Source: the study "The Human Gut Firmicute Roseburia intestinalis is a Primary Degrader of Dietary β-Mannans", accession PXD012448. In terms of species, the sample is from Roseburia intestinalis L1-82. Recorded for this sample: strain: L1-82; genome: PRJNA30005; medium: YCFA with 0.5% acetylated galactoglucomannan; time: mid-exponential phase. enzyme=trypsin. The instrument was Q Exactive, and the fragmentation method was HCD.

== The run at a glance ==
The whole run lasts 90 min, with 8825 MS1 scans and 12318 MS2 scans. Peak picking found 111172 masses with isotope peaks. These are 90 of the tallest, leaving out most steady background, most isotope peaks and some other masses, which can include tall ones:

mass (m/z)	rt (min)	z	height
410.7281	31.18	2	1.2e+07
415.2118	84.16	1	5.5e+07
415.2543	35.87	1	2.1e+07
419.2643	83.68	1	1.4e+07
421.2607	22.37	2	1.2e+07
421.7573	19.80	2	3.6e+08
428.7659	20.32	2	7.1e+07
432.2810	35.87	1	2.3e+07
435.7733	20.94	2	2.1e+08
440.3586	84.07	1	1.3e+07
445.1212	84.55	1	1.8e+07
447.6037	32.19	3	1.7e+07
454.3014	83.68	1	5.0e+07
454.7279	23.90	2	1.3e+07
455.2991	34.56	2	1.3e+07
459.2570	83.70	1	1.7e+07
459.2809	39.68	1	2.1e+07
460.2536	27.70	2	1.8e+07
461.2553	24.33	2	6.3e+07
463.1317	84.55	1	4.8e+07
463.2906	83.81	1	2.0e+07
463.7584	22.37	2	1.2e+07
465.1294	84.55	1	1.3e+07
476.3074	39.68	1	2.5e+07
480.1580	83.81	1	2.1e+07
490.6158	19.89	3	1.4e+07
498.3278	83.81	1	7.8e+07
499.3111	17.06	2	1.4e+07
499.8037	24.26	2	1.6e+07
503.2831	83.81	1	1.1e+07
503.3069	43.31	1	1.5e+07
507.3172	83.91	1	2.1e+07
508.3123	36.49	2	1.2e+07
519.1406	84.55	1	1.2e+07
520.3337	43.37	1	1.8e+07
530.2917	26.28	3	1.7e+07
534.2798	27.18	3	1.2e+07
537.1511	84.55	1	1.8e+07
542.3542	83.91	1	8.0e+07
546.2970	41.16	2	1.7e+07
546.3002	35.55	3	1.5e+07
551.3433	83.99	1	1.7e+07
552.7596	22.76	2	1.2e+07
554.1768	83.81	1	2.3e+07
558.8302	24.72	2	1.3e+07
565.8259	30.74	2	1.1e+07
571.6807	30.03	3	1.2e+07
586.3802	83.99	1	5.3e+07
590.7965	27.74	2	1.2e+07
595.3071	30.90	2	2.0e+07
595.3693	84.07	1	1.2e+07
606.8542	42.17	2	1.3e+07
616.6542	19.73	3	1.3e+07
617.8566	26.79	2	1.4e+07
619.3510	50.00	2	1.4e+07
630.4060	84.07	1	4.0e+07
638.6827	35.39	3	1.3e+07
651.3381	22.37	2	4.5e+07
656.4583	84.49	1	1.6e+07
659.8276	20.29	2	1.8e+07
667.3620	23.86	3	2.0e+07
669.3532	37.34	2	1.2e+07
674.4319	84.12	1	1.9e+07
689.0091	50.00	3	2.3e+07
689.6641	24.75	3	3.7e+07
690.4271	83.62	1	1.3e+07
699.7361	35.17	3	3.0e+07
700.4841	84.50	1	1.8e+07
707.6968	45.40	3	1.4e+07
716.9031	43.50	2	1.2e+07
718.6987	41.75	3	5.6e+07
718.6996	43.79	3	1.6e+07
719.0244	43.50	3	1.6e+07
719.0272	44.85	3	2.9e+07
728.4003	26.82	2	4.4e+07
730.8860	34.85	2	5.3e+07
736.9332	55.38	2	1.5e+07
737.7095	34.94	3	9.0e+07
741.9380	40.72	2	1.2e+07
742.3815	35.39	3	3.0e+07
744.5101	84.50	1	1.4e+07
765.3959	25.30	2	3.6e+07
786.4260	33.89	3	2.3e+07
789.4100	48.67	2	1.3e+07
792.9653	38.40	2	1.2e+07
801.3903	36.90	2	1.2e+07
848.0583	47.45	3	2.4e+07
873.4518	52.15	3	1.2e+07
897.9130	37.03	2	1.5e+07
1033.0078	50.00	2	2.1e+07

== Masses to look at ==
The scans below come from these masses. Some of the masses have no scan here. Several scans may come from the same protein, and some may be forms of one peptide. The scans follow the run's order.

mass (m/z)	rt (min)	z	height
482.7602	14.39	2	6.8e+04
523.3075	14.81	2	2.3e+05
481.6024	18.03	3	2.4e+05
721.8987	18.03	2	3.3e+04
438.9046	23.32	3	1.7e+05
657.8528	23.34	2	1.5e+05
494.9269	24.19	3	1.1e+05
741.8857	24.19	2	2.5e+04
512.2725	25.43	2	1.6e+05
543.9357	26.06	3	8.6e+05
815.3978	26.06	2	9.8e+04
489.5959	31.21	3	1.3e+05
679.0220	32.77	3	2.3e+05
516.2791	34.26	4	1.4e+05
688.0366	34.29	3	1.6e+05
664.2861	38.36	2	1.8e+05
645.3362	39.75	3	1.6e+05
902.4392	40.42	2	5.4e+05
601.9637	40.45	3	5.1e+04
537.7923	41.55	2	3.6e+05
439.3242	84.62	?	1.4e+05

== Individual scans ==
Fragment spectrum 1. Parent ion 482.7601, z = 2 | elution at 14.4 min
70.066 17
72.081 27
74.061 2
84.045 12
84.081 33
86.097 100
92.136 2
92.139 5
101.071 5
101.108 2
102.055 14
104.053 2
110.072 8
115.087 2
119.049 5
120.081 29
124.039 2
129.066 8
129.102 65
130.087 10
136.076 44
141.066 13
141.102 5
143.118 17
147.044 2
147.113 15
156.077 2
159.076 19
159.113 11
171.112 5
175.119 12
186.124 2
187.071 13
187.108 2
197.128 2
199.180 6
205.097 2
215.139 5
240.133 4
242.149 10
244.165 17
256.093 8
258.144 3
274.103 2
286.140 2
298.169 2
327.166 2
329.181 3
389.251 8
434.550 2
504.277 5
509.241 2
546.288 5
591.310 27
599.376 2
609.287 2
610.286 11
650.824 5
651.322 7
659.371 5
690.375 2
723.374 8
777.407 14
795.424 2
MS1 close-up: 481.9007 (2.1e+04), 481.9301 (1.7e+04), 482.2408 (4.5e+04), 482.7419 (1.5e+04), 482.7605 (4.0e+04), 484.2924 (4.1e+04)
Peak identities: [(74.061, "imm T"), (84.045, "imm Q-NH3"), (84.081, "imm K-NH3"), (86.097, "imm L/I"), (101.071, "a2"), (101.108, "imm K"), (104.053, "imm M"), (129.066, "b2"), (129.102, "y1-H2O"), (130.087, "y1-NH3"), (147.113, "y1"), (242.149, "b3"), (509.241, "y4"), (546.288, "y5-CH4SO"), (610.286, "y5"), (659.371, "y6-CH4SO"), (723.374, "y6")]
Peptide: GAILTQM(+15.99)SK
Reliability: 0.99
From: Phosphoribosylaminoimidazole-succinocarboxamide synthase (purC, C7GDM8)

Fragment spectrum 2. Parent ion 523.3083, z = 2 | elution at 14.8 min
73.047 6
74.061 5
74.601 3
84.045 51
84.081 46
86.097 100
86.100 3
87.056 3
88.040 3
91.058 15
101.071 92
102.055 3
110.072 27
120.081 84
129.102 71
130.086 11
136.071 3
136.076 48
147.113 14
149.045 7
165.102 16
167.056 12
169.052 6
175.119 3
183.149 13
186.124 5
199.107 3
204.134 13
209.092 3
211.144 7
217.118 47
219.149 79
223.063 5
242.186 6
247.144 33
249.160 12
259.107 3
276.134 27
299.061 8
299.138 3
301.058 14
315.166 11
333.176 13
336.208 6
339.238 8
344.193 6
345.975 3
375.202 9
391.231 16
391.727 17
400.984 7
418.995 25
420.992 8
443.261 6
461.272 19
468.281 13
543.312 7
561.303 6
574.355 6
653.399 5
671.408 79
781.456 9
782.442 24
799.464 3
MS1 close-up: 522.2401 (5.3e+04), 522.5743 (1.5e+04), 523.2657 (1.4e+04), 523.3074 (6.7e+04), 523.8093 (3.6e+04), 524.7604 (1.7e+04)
Peak identities: [(84.045, "imm E-H2O"), (84.081, "imm K-NH3"), (86.097, "imm L/I"), (101.071, "imm Q"), (102.055, "imm E"), (120.081, "imm F"), (129.102, "y1-H2O"), (130.086, "y1-NH3"), (147.113, "y1"), (183.149, "PI-CO internal"), (186.124, "y2-H2O"), (204.134, "y2"), (211.144, "PI internal"), (219.149, "a2"), (242.186, "IK internal"), (247.144, "b2"), (276.134, "FQ internal"), (315.166, "y3-H2O"), (333.176, "y3"), (336.208, "y6^2"), (339.238, "PIK internal"), (375.202, "b3"), (391.231, "y7-H2O^2"), (391.727, "y7-NH3^2"), (443.261, "y4-H2O"), (461.272, "y4"), (468.281, "PIKE internal"), (574.355, "y5"), (653.399, "y6-H2O"), (671.408, "y6"), (781.456, "y7-H2O"), (782.442, "y7-NH3"), (799.464, "y7")]
Peptide: VFQPIKEGK
Reliability: 0.99
From: Phosphoribosylaminoimidazole-succinocarboxamide synthase (purC, C7GDM8)

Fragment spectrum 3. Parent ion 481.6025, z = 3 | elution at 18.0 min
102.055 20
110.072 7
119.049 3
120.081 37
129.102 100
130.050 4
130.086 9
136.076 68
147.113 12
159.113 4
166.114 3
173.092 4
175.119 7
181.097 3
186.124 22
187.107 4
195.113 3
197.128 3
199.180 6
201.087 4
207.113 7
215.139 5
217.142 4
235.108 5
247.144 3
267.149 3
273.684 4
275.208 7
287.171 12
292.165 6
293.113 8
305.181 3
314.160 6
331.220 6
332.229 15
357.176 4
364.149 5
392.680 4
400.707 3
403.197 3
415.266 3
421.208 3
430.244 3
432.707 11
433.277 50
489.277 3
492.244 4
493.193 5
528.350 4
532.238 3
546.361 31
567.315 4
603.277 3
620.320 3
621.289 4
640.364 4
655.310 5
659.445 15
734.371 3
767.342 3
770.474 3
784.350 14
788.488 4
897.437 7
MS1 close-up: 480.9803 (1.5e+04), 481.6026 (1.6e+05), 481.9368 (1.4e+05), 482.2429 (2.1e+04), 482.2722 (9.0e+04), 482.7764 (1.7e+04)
Peak identities: [(102.055, "imm E"), (129.102, "y1-H2O"), (130.086, "y1-NH3"), (136.076, "imm Y"), (147.113, "y1"), (173.092, "EA-CO internal"), (186.124, "GK internal"), (197.128, "LT-H2O internal"), (201.087, "EA internal"), (207.113, "AY-CO internal"), (215.139, "LT internal"), (217.142, "y4^2"), (235.108, "AY internal"), (273.684, "y5^2"), (275.208, "y2"), (287.171, "TGK internal"), (292.165, "b2"), (293.113, "YE internal"), (332.229, "y3"), (364.149, "EAY internal"), (392.680, "b6^2"), (403.197, "b3-H2O"), (415.266, "y4-H2O"), (421.208, "b3"), (433.277, "y4"), (492.244, "b4"), (493.193, "EAYE internal"), (528.350, "y5-H2O"), (546.361, "y5"), (567.315, "y10-H2O^2"), (640.364, "y11^2"), (655.310, "b5"), (659.445, "y6"), (770.474, "y7-H2O"), (784.350, "b6"), (788.488, "y7"), (897.437, "b7")]
Peptide: YKEAYELLTGKK
Reliability: 0.99
From: Phosphoribosylaminoimidazole-succinocarboxamide synthase (purC, C7GDM8)

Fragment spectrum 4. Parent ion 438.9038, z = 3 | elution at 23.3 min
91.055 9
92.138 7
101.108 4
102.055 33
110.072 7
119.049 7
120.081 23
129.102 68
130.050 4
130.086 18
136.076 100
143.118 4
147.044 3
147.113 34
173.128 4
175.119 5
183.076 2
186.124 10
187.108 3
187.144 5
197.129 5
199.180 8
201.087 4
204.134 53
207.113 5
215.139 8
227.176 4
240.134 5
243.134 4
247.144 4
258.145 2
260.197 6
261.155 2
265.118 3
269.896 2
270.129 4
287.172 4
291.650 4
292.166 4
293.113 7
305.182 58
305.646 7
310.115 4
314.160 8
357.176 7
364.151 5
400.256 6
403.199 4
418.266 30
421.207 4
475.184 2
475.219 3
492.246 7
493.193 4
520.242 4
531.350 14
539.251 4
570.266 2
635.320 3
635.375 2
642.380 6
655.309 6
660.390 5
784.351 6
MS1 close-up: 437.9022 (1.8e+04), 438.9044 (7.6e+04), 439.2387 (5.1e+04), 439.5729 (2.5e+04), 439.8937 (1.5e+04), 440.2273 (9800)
Compared with scan 3, the neutral mass is about 128.10 Da lighter. Recurring here: that scan's b2, b3, b4, b5, b6 and y1. Shifted by that mass: that scan's y3 to 204.134 (y2 here), y4 to 305.182 (y3 here), y5 to 418.266 (y4 here), y6 to 531.350 (y5 here), y7 to 660.390 (y6 here).
Peak identities: [(101.108, "imm K"), (102.055, "imm E"), (129.102, "y1-H2O"), (130.086, "y1-NH3"), (136.076, "imm Y"), (147.113, "y1"), (183.076, "EA-H2O internal"), (186.124, "y2-H2O"), (187.108, "y2-NH3"), (187.144, "LT-CO internal"), (197.129, "LT-H2O internal"), (199.180, "LL-CO internal"), (201.087, "EA internal"), (204.134, "y2"), (215.139, "LT internal"), (227.176, "LL internal"), (240.134, "KE-H2O internal"), (243.134, "EL internal"), (258.145, "KE internal"), (265.118, "YE-CO internal"), (287.172, "y3-H2O"), (292.166, "b2"), (293.113, "YE internal"), (305.182, "y3"), (364.151, "EAY internal"), (400.256, "y4-H2O"), (403.199, "b3-H2O"), (418.266, "y4"), (421.207, "b3"), (475.219, "b4-NH3"), (492.246, "b4"), (493.193, "EAYE internal"), (531.350, "y5"), (642.380, "y6-H2O"), (655.309, "b5"), (660.390, "y6"), (784.351, "b6")]
Peptide: YKEAYELLTGK
Reliability: 0.99
From: Phosphoribosylaminoimidazole-succinocarboxamide synthase (purC, C7GDM8)

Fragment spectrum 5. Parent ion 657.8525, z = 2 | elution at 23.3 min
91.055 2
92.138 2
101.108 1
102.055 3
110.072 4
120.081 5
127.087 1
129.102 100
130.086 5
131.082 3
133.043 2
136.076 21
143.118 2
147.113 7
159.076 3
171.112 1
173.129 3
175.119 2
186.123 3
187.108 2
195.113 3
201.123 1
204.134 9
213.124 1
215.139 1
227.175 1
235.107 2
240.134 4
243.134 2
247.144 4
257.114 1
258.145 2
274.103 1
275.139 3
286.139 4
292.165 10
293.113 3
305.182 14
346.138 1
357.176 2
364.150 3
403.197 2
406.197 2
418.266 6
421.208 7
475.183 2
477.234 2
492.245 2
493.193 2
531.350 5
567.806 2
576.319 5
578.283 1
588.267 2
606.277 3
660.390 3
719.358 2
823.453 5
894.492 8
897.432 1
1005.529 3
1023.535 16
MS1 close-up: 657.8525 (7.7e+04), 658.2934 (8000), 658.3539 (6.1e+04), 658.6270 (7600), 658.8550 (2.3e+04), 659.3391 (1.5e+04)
The same neutral mass as scan 4, in a different charge state and at about the same time. The peaks in common include that scan's b3, b4, y1, y2, y3, y4, y5 and y6.
Peak identities: [(101.108, "imm K"), (102.055, "imm E"), (129.102, "y1-H2O"), (130.086, "y1-NH3"), (131.082, "TG-CO internal"), (136.076, "imm Y"), (147.113, "y1"), (159.076, "TG internal"), (186.123, "y2-H2O"), (187.108, "y2-NH3"), (204.134, "y2"), (215.139, "LT internal"), (227.175, "LL internal"), (235.107, "AY internal"), (240.134, "KE-H2O internal"), (243.134, "EL internal"), (258.145, "KE internal"), (275.139, "b2-NH3"), (292.165, "b2"), (293.113, "YE internal"), (305.182, "y3"), (346.138, "EAY-H2O internal"), (364.150, "EAY internal"), (403.197, "b3-H2O"), (406.197, "YEL internal"), (418.266, "y4"), (421.208, "b3"), (477.234, "AYEL internal"), (492.245, "b4"), (493.193, "EAYE internal"), (531.350, "y5"), (567.806, "y10-NH3^2"), (576.319, "y10^2"), (660.390, "y6"), (823.453, "y7"), (894.492, "y8"), (897.432, "b7"), (1005.529, "y9-H2O"), (1023.535, "y9")]
Peptide: YKEAYELLTGK
Reliability: 0.99
From: Phosphoribosylaminoimidazole-succinocarboxamide synthase (purC, C7GDM8)

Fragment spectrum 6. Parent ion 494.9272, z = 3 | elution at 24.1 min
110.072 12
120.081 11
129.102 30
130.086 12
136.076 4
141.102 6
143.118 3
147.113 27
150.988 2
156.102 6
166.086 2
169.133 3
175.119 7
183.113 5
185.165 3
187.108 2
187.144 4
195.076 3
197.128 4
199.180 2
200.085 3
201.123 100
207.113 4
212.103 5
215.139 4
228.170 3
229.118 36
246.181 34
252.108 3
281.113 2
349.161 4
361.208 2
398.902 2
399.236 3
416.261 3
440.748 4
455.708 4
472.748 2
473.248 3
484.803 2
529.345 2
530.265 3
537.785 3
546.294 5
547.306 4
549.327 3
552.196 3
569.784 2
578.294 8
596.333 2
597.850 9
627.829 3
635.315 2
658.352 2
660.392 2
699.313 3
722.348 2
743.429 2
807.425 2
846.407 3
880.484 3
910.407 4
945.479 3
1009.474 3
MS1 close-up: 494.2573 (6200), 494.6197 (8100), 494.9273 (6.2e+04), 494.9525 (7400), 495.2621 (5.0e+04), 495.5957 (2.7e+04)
Peak identities: [(110.072, "imm H"), (129.102, "y1-H2O"), (130.086, "y1-NH3"), (147.113, "y1"), (169.133, "VP-CO internal"), (187.108, "SV internal"), (197.128, "VP internal"), (201.123, "a2"), (212.103, "PN internal"), (228.170, "y2-H2O"), (229.118, "b2"), (246.181, "y2"), (252.108, "NH internal"), (349.161, "PNH internal"), (361.208, "y3"), (440.748, "y8-CH4SO^2"), (472.748, "y8^2"), (546.294, "y10-CH4SO^2"), (547.306, "y5"), (569.784, "y10-NH3^2"), (578.294, "y10^2"), (627.829, "y11^2"), (660.392, "y6"), (743.429, "y7-CH4SO"), (807.425, "y7"), (880.484, "y8-CH4SO")]
Peptide: DIVPNHM(+15.99)ISVDVK
Reliability: 0.99
From: Phosphoribosylaminoimidazole-succinocarboxamide synthase (purC, C7GDM8)

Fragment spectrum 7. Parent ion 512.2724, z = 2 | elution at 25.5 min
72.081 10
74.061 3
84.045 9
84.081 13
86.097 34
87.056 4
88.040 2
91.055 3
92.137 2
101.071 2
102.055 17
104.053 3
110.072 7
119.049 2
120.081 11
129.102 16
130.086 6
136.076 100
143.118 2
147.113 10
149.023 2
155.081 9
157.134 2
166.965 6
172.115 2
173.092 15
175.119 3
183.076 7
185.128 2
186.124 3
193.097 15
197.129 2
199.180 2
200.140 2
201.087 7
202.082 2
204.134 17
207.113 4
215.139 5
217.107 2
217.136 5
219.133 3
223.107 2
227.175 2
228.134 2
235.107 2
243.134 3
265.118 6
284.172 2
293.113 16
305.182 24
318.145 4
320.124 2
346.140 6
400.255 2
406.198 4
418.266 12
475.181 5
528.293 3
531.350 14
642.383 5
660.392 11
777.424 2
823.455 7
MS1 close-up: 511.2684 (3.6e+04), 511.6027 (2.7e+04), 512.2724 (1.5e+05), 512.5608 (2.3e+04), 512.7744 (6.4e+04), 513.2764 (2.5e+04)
Relative to scan 4, the neutral mass is about 291.16 Da lighter. The peaks in common include that scan's y1, y2, y3, y4, y5 and y6. Moved by the same mass: that scan's b4 to 201.087 (b2 here).
Peak identities: [(74.061, "imm T"), (84.045, "imm E-H2O"), (84.081, "imm K-NH3"), (86.097, "imm L/I"), (102.055, "a1"), (129.102, "y1-H2O"), (130.086, "y1-NH3"), (136.076, "imm Y"), (147.113, "y1"), (173.092, "a2"), (183.076, "b2-H2O"), (186.124, "y2-H2O"), (197.129, "LT-H2O internal"), (199.180, "LL-CO internal"), (201.087, "b2"), (204.134, "y2"), (207.113, "AY-CO internal"), (215.139, "LT internal"), (227.175, "LL internal"), (235.107, "AY internal"), (243.134, "EL internal"), (265.118, "YE-CO internal"), (293.113, "YE internal"), (305.182, "y3"), (346.140, "b3-H2O"), (400.255, "y4-H2O"), (406.198, "YEL internal"), (418.266, "y4"), (475.181, "b4-H2O"), (531.350, "y5"), (642.383, "y6-H2O"), (660.392, "y6"), (823.455, "y7")]
Peptide: EAYELLTGK
Reliability: 0.99
From: Phosphoribosylaminoimidazole-succinocarboxamide synthase (purC, C7GDM8)

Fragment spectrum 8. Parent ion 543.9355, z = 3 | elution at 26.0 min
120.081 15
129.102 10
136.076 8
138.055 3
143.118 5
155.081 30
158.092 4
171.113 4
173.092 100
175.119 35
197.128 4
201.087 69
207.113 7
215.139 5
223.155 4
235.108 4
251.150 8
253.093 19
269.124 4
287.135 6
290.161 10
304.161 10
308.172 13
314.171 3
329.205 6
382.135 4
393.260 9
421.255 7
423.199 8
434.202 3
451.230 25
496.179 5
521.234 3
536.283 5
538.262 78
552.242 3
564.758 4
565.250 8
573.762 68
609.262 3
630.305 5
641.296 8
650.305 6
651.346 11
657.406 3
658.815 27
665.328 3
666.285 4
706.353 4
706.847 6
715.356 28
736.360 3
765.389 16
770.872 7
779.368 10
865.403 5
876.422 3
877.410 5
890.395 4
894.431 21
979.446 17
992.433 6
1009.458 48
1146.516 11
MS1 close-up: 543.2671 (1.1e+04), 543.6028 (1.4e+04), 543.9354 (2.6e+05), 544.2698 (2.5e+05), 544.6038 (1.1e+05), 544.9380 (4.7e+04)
Peak identities: [(120.081, "imm F"), (143.118, "IG-CO internal"), (158.092, "y1-NH3"), (171.113, "IG internal"), (173.092, "a2"), (175.119, "y1"), (201.087, "b2"), (207.113, "SF-CO internal"), (223.155, "LH-CO internal"), (235.108, "SF internal"), (251.150, "LH internal"), (253.093, "HD internal"), (287.135, "y2-NH3"), (304.161, "y2"), (308.172, "GLH internal"), (314.171, "b3"), (382.135, "HDE internal"), (421.255, "IGLH internal"), (423.199, "GLHD internal"), (434.202, "y3-NH3"), (451.230, "y3"), (496.179, "HDEN internal"), (521.234, "y4-NH3"), (538.262, "y4"), (564.758, "y9-H2O^2"), (565.250, "y9-NH3^2"), (573.762, "y9^2"), (630.305, "y10^2"), (650.305, "y11-NH3^2"), (651.346, "y5"), (658.815, "y11^2"), (706.353, "y12-H2O^2"), (706.847, "y12-NH3^2"), (715.356, "y12^2"), (736.360, "b7"), (765.389, "y6"), (770.872, "y13-H2O^2"), (865.403, "b8"), (876.422, "y7-H2O"), (877.410, "y7-NH3"), (894.431, "y7"), (979.446, "b9"), (992.433, "y8-NH3"), (1009.458, "y8"), (1146.516, "y9")]
Peptide: AEIGLHDENISFER
Reliability: 0.99
From: Phosphoribosylaminoimidazole-succinocarboxamide synthase (purC, C7GDM8)

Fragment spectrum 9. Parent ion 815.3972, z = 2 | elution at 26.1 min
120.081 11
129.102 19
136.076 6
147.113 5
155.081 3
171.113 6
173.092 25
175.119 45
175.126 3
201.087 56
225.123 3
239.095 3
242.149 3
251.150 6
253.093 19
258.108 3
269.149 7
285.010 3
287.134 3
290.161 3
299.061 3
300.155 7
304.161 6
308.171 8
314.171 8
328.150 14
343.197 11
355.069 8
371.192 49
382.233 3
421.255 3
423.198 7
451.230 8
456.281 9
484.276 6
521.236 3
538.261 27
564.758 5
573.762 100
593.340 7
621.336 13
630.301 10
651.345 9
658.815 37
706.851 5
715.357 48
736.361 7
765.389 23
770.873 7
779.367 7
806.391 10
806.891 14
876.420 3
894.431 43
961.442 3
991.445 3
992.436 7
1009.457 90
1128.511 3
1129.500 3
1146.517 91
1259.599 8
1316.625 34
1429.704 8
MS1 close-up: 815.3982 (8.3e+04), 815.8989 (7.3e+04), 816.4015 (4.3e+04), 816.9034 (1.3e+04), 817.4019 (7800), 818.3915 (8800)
Same neutral mass as scan 8, in a different charge state and at about the same time. The peaks in common include scan 8's y6, y7, y8, y9, y9^2, y10^2, y11^2 and y12^2.
Peak identities: [(120.081, "imm F"), (171.113, "IG internal"), (173.092, "a2"), (175.119, "y1"), (201.087, "b2"), (251.150, "LH internal"), (253.093, "HD internal"), (287.134, "y2-NH3"), (300.155, "EIG internal"), (304.161, "y2"), (308.171, "GLH internal"), (314.171, "b3"), (343.197, "a4"), (371.192, "b4"), (421.255, "IGLH internal"), (423.198, "GLHD internal"), (451.230, "y3"), (456.281, "a5"), (484.276, "b5"), (521.236, "y4-NH3"), (538.261, "y4"), (564.758, "y9-H2O^2"), (573.762, "y9^2"), (593.340, "a6"), (621.336, "b6"), (630.301, "y10^2"), (651.345, "y5"), (658.815, "y11^2"), (715.357, "y12^2"), (736.361, "b7"), (765.389, "y6"), (770.873, "y13-H2O^2"), (806.391, "precursor-H2O^2"), (806.891, "precursor-NH3^2"), (876.420, "y7-H2O"), (894.431, "y7"), (961.442, "b9-H2O"), (991.445, "y8-H2O"), (992.436, "y8-NH3"), (1009.457, "y8"), (1128.511, "y9-H2O"), (1146.517, "y9"), (1259.599, "y10"), (1316.625, "y11"), (1429.704, "y12")]
Peptide: AEIGLHDENISFER
Reliability: 0.99
From: Phosphoribosylaminoimidazole-succinocarboxamide synthase (purC, C7GDM8)

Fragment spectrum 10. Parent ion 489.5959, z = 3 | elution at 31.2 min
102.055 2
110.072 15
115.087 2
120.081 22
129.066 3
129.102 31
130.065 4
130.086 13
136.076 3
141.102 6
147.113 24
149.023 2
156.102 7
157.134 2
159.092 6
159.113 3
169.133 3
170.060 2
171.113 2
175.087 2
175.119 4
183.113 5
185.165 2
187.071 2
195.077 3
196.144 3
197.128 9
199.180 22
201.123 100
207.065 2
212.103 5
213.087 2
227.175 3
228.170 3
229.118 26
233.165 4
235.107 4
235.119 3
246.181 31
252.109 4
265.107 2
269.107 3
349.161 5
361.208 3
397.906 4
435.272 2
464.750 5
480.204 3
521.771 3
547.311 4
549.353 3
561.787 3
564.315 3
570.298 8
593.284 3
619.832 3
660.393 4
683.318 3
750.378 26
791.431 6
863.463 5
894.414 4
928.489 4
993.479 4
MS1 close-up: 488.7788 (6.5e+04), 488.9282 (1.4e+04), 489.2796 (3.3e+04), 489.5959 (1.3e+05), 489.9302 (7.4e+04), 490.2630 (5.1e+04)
Compared with scan 6, this peptide measures about 15.99 Da lighter. Recurring here: that scan's b2, y1, y2, y3, y5 and y6. Moved by the same mass, divided by the ion's charge: scan 6's y7 to 791.431, y8^2 to 464.750, y10^2 to 570.298, y11^2 to 619.832.
Peak identities: [(110.072, "imm H"), (129.102, "y1-H2O"), (130.086, "y1-NH3"), (147.113, "y1"), (169.133, "VP-CO internal"), (197.128, "VP internal"), (201.123, "a2"), (212.103, "PN internal"), (228.170, "y2-H2O"), (229.118, "b2"), (246.181, "y2"), (252.109, "NH internal"), (269.107, "HM internal"), (349.161, "PNH internal"), (361.208, "y3"), (464.750, "y8^2"), (480.204, "PNHM internal"), (521.771, "y9^2"), (547.311, "y5"), (561.787, "y10-NH3^2"), (570.298, "y10^2"), (593.284, "PNHMI internal"), (619.832, "y11^2"), (660.393, "y6"), (791.431, "y7"), (928.489, "y8")]
Peptide: DIVPNHMISVDVK
Reliability: 0.99
From: Phosphoribosylaminoimidazole-succinocarboxamide synthase (purC, C7GDM8)
Likely co-fragmented peptide: IIGEEFIR (2+, m/z 488.78): y1 175.119, b2 227.175, y3 435.272, y4 564.315, y6 750.378, y7 863.463

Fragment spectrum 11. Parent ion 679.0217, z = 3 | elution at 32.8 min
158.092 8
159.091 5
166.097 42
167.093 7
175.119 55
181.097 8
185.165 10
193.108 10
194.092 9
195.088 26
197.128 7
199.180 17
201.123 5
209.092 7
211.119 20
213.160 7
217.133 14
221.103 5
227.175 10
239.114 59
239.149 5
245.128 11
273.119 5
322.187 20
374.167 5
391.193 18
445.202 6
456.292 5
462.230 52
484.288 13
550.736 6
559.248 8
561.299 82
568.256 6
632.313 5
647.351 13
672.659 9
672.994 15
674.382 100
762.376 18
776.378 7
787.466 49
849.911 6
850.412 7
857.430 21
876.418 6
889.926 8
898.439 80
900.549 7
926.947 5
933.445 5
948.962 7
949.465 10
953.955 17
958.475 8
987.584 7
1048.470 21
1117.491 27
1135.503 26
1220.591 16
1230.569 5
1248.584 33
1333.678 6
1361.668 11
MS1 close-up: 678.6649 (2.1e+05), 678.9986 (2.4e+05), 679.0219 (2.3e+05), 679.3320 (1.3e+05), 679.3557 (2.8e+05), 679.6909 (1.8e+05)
Peak identities: [(158.092, "y1-NH3"), (175.119, "y1"), (185.165, "IV-CO internal"), (199.180, "LI-CO internal"), (201.123, "SL internal"), (213.160, "IV internal"), (227.175, "LI internal"), (239.149, "b2-NH3"), (273.119, "y2-NH3"), (374.167, "y3-NH3"), (391.193, "y3"), (445.202, "y4-NH3"), (456.292, "a4"), (462.230, "y4"), (484.288, "b4"), (559.248, "b10-H2O^2"), (561.299, "y5"), (568.256, "b10^2"), (647.351, "b5"), (674.382, "y6"), (762.376, "b6"), (787.466, "y7"), (876.418, "b7"), (900.549, "y8"), (933.445, "b8"), (987.584, "y9"), (1048.470, "b9"), (1117.491, "b10-H2O"), (1135.503, "b10"), (1220.591, "a11"), (1230.569, "b11-H2O"), (1248.584, "b11"), (1333.678, "a12"), (1361.668, "b12")]
Peptide: VREVYDNGDSLIIVATDR
Reliability: 0.99
From: Phosphoribosylaminoimidazole-succinocarboxamide synthase (purC, C7GDM8)

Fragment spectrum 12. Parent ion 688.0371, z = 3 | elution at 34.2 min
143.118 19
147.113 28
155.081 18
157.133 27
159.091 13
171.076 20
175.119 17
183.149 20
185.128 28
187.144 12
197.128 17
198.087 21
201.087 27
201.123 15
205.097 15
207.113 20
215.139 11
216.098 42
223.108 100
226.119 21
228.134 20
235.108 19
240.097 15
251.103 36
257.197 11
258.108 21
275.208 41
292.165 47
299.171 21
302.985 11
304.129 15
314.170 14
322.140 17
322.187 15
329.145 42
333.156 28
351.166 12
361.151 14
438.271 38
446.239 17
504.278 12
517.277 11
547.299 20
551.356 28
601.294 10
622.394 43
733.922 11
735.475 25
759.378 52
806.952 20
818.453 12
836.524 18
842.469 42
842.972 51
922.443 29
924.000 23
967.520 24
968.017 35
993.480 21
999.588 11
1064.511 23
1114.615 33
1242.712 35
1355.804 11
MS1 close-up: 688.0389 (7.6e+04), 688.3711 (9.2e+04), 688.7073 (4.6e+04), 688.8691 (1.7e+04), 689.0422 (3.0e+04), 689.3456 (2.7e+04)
Peak identities: [(147.113, "y1"), (198.087, "b3-H2O"), (216.098, "b3"), (257.197, "y2-H2O"), (275.208, "y2"), (304.129, "ASY-H2O internal"), (322.140, "ASY internal"), (329.145, "AEQ internal"), (361.151, "b4-H2O"), (438.271, "y3"), (551.356, "y4"), (622.394, "y5"), (733.922, "y12-NH3^2"), (735.475, "y6"), (806.952, "y13^2"), (836.524, "y7"), (842.469, "y14^2"), (842.972, "y14^2+i"), (924.000, "y15^2"), (967.520, "y16^2"), (968.017, "y16^2+i"), (999.588, "y8"), (1114.615, "y9"), (1242.712, "y10"), (1355.804, "y11")]
Peptide: GASYAEQIKDYTIALYKK
Reliability: 0.99
From: Phosphoribosylaminoimidazole-succinocarboxamide synthase (purC, C7GDM8)

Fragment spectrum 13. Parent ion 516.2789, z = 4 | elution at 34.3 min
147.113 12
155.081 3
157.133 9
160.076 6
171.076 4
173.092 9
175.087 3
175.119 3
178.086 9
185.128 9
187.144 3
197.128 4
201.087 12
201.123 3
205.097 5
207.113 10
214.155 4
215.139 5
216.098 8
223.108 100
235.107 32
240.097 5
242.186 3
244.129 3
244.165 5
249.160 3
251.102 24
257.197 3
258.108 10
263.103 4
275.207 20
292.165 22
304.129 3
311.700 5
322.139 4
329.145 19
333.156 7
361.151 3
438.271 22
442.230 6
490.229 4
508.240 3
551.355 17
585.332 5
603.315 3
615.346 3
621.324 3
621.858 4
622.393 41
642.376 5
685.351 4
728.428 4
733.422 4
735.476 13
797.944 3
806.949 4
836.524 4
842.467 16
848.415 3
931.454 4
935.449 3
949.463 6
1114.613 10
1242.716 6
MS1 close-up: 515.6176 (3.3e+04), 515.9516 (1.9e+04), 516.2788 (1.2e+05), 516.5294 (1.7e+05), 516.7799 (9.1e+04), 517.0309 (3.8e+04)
Same neutral mass as scan 12, in a different charge state and at about the same time. Shared peaks include that scan's y4, y5, y6, y7, y9, y10, y13^2 and y14^2.
Peak identities: [(147.113, "y1"), (216.098, "b3"), (257.197, "y2-H2O"), (275.207, "y2"), (304.129, "ASY-H2O internal"), (311.700, "y5^2"), (322.139, "ASY internal"), (329.145, "AEQ internal"), (361.151, "b4-H2O"), (438.271, "y3"), (442.230, "AEQI internal"), (508.240, "KDYT internal"), (551.355, "y4"), (621.858, "y10^2"), (622.393, "y5"), (733.422, "y12-H2O^2"), (735.476, "y6"), (797.944, "y13-H2O^2"), (806.949, "y13^2"), (836.524, "y7"), (842.467, "y14^2"), (931.454, "b9-NH3"), (1114.613, "y9"), (1242.716, "y10")]
Peptide: GASYAEQIKDYTIALYKK
Reliability: 0.99
From: Phosphoribosylaminoimidazole-succinocarboxamide synthase (purC, C7GDM8)

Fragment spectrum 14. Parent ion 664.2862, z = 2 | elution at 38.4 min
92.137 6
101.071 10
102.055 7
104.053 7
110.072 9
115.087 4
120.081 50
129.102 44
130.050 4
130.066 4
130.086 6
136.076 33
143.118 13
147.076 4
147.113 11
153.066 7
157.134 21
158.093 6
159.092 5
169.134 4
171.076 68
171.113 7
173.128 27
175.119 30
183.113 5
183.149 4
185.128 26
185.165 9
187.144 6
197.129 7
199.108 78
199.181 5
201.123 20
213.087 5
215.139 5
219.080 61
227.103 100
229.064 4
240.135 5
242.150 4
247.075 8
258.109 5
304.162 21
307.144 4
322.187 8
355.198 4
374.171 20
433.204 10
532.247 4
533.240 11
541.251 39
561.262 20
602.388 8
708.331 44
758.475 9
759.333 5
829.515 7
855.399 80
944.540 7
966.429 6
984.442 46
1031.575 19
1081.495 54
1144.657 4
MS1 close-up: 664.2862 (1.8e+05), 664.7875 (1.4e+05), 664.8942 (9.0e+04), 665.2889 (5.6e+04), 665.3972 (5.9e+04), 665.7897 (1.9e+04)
Peak identities: [(101.071, "imm Q"), (102.055, "imm E"), (104.053, "imm M"), (120.081, "imm F"), (158.093, "y1-NH3"), (175.119, "y1"), (199.108, "PE-CO internal"), (219.080, "a2"), (227.103, "PE internal"), (229.064, "b2-H2O"), (247.075, "b2"), (258.109, "QE internal"), (304.162, "y2"), (374.171, "PEF internal"), (433.204, "y3"), (532.247, "y8-H2O^2"), (541.251, "y8^2"), (561.262, "y4"), (708.331, "y5"), (855.399, "y6"), (966.429, "y7-H2O"), (984.442, "y7"), (1081.495, "y8")]
Peptide: DMPEFFQEER
Reliability: 0.99
From: Phosphoribosylaminoimidazole-succinocarboxamide synthase (purC, C7GDM8)
Likely co-fragmented peptide: IAISDAGVGATLLK (2+, m/z 664.90): y1 147.113, b2 185.128, y6 602.388, y8 758.475, y9 829.515, y10 944.540, y11 1031.575, y12 1144.657

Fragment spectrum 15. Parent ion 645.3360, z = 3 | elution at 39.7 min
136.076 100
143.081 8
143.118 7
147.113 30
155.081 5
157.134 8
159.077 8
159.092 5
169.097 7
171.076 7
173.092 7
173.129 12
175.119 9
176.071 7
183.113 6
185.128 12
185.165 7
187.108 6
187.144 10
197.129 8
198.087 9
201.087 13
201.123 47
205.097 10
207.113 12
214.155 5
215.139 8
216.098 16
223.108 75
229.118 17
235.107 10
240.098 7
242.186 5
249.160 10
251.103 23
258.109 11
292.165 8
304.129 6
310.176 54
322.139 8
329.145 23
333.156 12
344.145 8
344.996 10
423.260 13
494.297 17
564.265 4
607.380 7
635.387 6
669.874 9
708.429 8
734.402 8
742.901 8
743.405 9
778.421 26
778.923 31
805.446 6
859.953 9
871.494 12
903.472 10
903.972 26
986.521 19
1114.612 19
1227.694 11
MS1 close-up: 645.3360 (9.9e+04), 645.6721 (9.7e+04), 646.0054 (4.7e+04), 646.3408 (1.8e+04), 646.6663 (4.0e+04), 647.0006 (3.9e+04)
Relative to scan 13, this peptide measures about 128.10 Da lighter. Recurring here: scan 13's b3 and y1. Moved by the same mass: that scan's y3 to 310.176 (y2 here), y4 to 423.260 (y3 here), y5 to 494.297 (y4 here), y6 to 607.380 (y5 here), y7 to 708.429 (y6 here).
Peak identities: [(136.076, "imm Y"), (147.113, "y1"), (157.134, "IA-CO internal"), (159.077, "AS internal"), (173.092, "AE-CO internal"), (185.128, "IA internal"), (187.144, "TI-CO internal"), (197.129, "TI-H2O internal"), (198.087, "b3-H2O"), (201.087, "AE internal"), (207.113, "YA-CO internal"), (215.139, "TI internal"), (216.098, "b3"), (223.108, "SY-CO internal"), (235.107, "YA internal"), (240.098, "EQ-H2O internal"), (242.186, "IK internal"), (251.103, "SY internal"), (258.109, "EQ internal"), (292.165, "y2-H2O"), (304.129, "ASY-H2O internal"), (310.176, "y2"), (322.139, "ASY internal"), (329.145, "AEQ internal"), (423.260, "y3"), (494.297, "y4"), (607.380, "y5"), (669.874, "y11-NH3^2"), (708.429, "y6"), (742.901, "y12^2"), (743.405, "y12^2+i"), (778.421, "y13^2"), (778.923, "y13^2+i"), (859.953, "y14^2"), (871.494, "y7"), (903.472, "y15^2"), (986.521, "y8"), (1114.612, "y9"), (1227.694, "y10")]
Peptide: GASYAEQIKDYTIALYK
Reliability: 0.99
From: Phosphoribosylaminoimidazole-succinocarboxamide synthase (purC, C7GDM8)

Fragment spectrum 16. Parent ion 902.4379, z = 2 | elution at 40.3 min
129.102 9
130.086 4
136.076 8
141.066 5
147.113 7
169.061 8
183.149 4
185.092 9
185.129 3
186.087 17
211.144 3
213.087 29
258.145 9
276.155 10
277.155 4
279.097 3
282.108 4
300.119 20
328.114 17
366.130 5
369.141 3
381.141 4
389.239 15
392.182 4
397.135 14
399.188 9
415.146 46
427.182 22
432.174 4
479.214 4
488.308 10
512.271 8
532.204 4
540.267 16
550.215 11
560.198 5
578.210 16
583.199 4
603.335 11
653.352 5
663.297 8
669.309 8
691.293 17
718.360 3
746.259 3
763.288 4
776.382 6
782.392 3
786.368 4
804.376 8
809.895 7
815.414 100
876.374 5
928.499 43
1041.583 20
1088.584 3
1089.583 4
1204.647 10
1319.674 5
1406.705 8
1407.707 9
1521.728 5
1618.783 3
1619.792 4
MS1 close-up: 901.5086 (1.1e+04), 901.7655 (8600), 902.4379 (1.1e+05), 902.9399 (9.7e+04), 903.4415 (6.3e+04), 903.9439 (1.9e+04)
Peak identities: [(129.102, "y1-H2O"), (130.086, "y1-NH3"), (136.076, "imm Y"), (147.113, "y1"), (169.061, "b2-NH3"), (183.149, "LP-CO internal"), (185.092, "PD-CO internal"), (186.087, "b2"), (211.144, "LP internal"), (213.087, "PD internal"), (258.145, "y2-H2O"), (276.155, "y2"), (277.155, "YL internal"), (279.097, "DY internal"), (282.108, "PDS-H2O internal"), (300.119, "PDS internal"), (328.114, "PDD internal"), (366.130, "SDY internal"), (381.141, "b4-NH3"), (389.239, "y3"), (392.182, "DYL internal"), (415.146, "PDSD internal"), (427.182, "PDDV internal"), (479.214, "SDYL internal"), (488.308, "y4"), (540.267, "PDDVI internal"), (578.210, "PDSDY internal"), (583.199, "b6-NH3"), (603.335, "y5"), (669.309, "PDDVIE internal"), (691.293, "PDSDYL internal"), (718.360, "y6"), (746.259, "b7-NH3"), (763.288, "b7"), (809.895, "y14^2"), (815.414, "y7"), (876.374, "b8"), (928.499, "y8"), (1041.583, "y9"), (1204.647, "y10"), (1319.674, "y11"), (1406.705, "y12"), (1407.707, "y12+i"), (1521.728, "y13"), (1618.783, "y14"), (1619.792, "y14+i")]
Peptide: ANPDSDYLLPDDVIEK
Reliability: 0.99
From: Phosphoribosylaminoimidazole-succinocarboxamide synthase (purC, C7GDM8)

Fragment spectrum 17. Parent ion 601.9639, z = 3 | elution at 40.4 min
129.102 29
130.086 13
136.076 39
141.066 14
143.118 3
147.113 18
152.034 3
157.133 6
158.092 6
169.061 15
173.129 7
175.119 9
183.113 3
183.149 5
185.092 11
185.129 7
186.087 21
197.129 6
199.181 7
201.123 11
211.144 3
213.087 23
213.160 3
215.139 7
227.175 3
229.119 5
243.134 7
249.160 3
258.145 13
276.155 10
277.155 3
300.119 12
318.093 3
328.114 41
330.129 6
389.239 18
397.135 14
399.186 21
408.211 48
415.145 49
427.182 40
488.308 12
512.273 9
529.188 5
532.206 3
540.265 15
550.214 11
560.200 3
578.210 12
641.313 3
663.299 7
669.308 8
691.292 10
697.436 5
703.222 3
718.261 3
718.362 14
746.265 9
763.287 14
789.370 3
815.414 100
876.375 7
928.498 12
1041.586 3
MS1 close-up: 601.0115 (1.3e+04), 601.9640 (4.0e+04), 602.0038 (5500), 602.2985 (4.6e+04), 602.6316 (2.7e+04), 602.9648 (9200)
Same neutral mass as scan 16, at another charge and at about the same time. The peaks in common include that scan's y1, y2, y3, y4, y6, y7, y8 and y9.
Peak identities: [(129.102, "y1-H2O"), (130.086, "y1-NH3"), (136.076, "imm Y"), (147.113, "y1"), (158.092, "a2"), (169.061, "b2-NH3"), (183.149, "LP-CO internal"), (185.092, "PD-CO internal"), (186.087, "b2"), (199.181, "LL-CO internal"), (211.144, "LP internal"), (213.087, "PD internal"), (213.160, "VI internal"), (215.139, "IE-CO internal"), (227.175, "LL internal"), (243.134, "IE internal"), (249.160, "YL-CO internal"), (258.145, "y2-H2O"), (276.155, "y2"), (277.155, "YL internal"), (300.119, "PDS internal"), (318.093, "DSD internal"), (328.114, "PDD internal"), (330.129, "DDV internal"), (389.239, "y3"), (408.211, "y7^2"), (415.145, "PDSD internal"), (427.182, "PDDV internal"), (488.308, "y4"), (540.265, "y14^3"), (578.210, "PDSDY internal"), (669.308, "PDDVIE internal"), (691.292, "PDSDYL internal"), (718.362, "y6"), (746.265, "b7-NH3"), (763.287, "b7"), (815.414, "y7"), (876.375, "b8"), (928.498, "y8"), (1041.586, "y9")]
Peptide: ANPDSDYLLPDDVIEK
Reliability: 0.99
From: Phosphoribosylaminoimidazole-succinocarboxamide synthase (purC, C7GDM8)

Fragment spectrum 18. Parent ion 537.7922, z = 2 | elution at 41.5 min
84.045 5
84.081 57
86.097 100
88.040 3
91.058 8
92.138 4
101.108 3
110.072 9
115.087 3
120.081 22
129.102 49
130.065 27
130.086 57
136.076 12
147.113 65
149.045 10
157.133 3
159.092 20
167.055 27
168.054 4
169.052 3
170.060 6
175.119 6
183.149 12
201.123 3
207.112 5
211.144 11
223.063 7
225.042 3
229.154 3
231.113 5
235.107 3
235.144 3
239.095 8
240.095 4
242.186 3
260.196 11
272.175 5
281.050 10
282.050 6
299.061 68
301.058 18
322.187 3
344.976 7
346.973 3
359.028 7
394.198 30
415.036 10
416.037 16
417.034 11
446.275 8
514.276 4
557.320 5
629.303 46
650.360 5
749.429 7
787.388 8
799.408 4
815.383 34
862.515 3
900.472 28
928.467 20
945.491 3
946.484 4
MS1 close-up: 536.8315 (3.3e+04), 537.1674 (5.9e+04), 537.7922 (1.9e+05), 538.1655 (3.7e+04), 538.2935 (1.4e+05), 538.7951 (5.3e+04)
Peak identities: [(84.045, "a1"), (84.081, "imm K-NH3"), (86.097, "imm L/I"), (88.040, "imm D"), (101.108, "imm K"), (120.081, "imm F"), (129.102, "y1-H2O"), (130.086, "y1-NH3"), (147.113, "y1"), (159.092, "imm W"), (231.113, "a2"), (242.186, "y2-H2O"), (260.196, "y2"), (446.275, "y3"), (514.276, "b4"), (629.303, "b5"), (787.388, "a6"), (815.383, "b6"), (900.472, "a7"), (928.467, "b7")]
Peptide: (-17.03)-QFVRDWLK
Reliability: 0.99
From: Phosphoribosylaminoimidazole-succinocarboxamide synthase (purC, C7GDM8)

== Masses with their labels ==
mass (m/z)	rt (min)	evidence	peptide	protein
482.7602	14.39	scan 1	GAILTQM(+15.99)SK	purC
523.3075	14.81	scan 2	VFQPIKEGK	purC
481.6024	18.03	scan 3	YKEAYELLTGKK	purC
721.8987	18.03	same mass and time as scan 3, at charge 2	YKEAYELLTGKK	purC
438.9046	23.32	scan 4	YKEAYELLTGK	purC
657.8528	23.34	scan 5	YKEAYELLTGK	purC
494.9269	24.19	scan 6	DIVPNHM(+15.99)ISVDVK	purC
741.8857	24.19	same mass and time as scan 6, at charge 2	DIVPNHM(+15.99)ISVDVK	purC
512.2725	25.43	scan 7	EAYELLTGK	purC
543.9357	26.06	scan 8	AEIGLHDENISFER	purC
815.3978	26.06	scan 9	AEIGLHDENISFER	purC
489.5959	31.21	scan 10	DIVPNHMISVDVK	purC
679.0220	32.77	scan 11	VREVYDNGDSLIIVATDR	purC
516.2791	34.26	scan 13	GASYAEQIKDYTIALYKK	purC
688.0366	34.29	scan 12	GASYAEQIKDYTIALYKK	purC
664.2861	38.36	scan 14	DMPEFFQEER	purC
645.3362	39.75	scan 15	GASYAEQIKDYTIALYK	purC
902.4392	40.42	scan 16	ANPDSDYLLPDDVIEK	purC
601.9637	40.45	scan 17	ANPDSDYLLPDDVIEK	purC
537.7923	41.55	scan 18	(-17.03)-QFVRDWLK	purC
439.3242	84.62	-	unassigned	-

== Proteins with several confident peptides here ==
- Scans 1, 2, 3, 4, 5, 6, 7, 8, 9, 10, 11, 12, 13, 14, 15, 16, 17 and 18: 13 peptides of Phosphoribosylaminoimidazole-succinocarboxamide synthase (purC, C7GDM8). These scans cover residues 17-43, 59-67, 75-97, 161-174, 187-204, 263-286 and 291-302 of its 304 residues.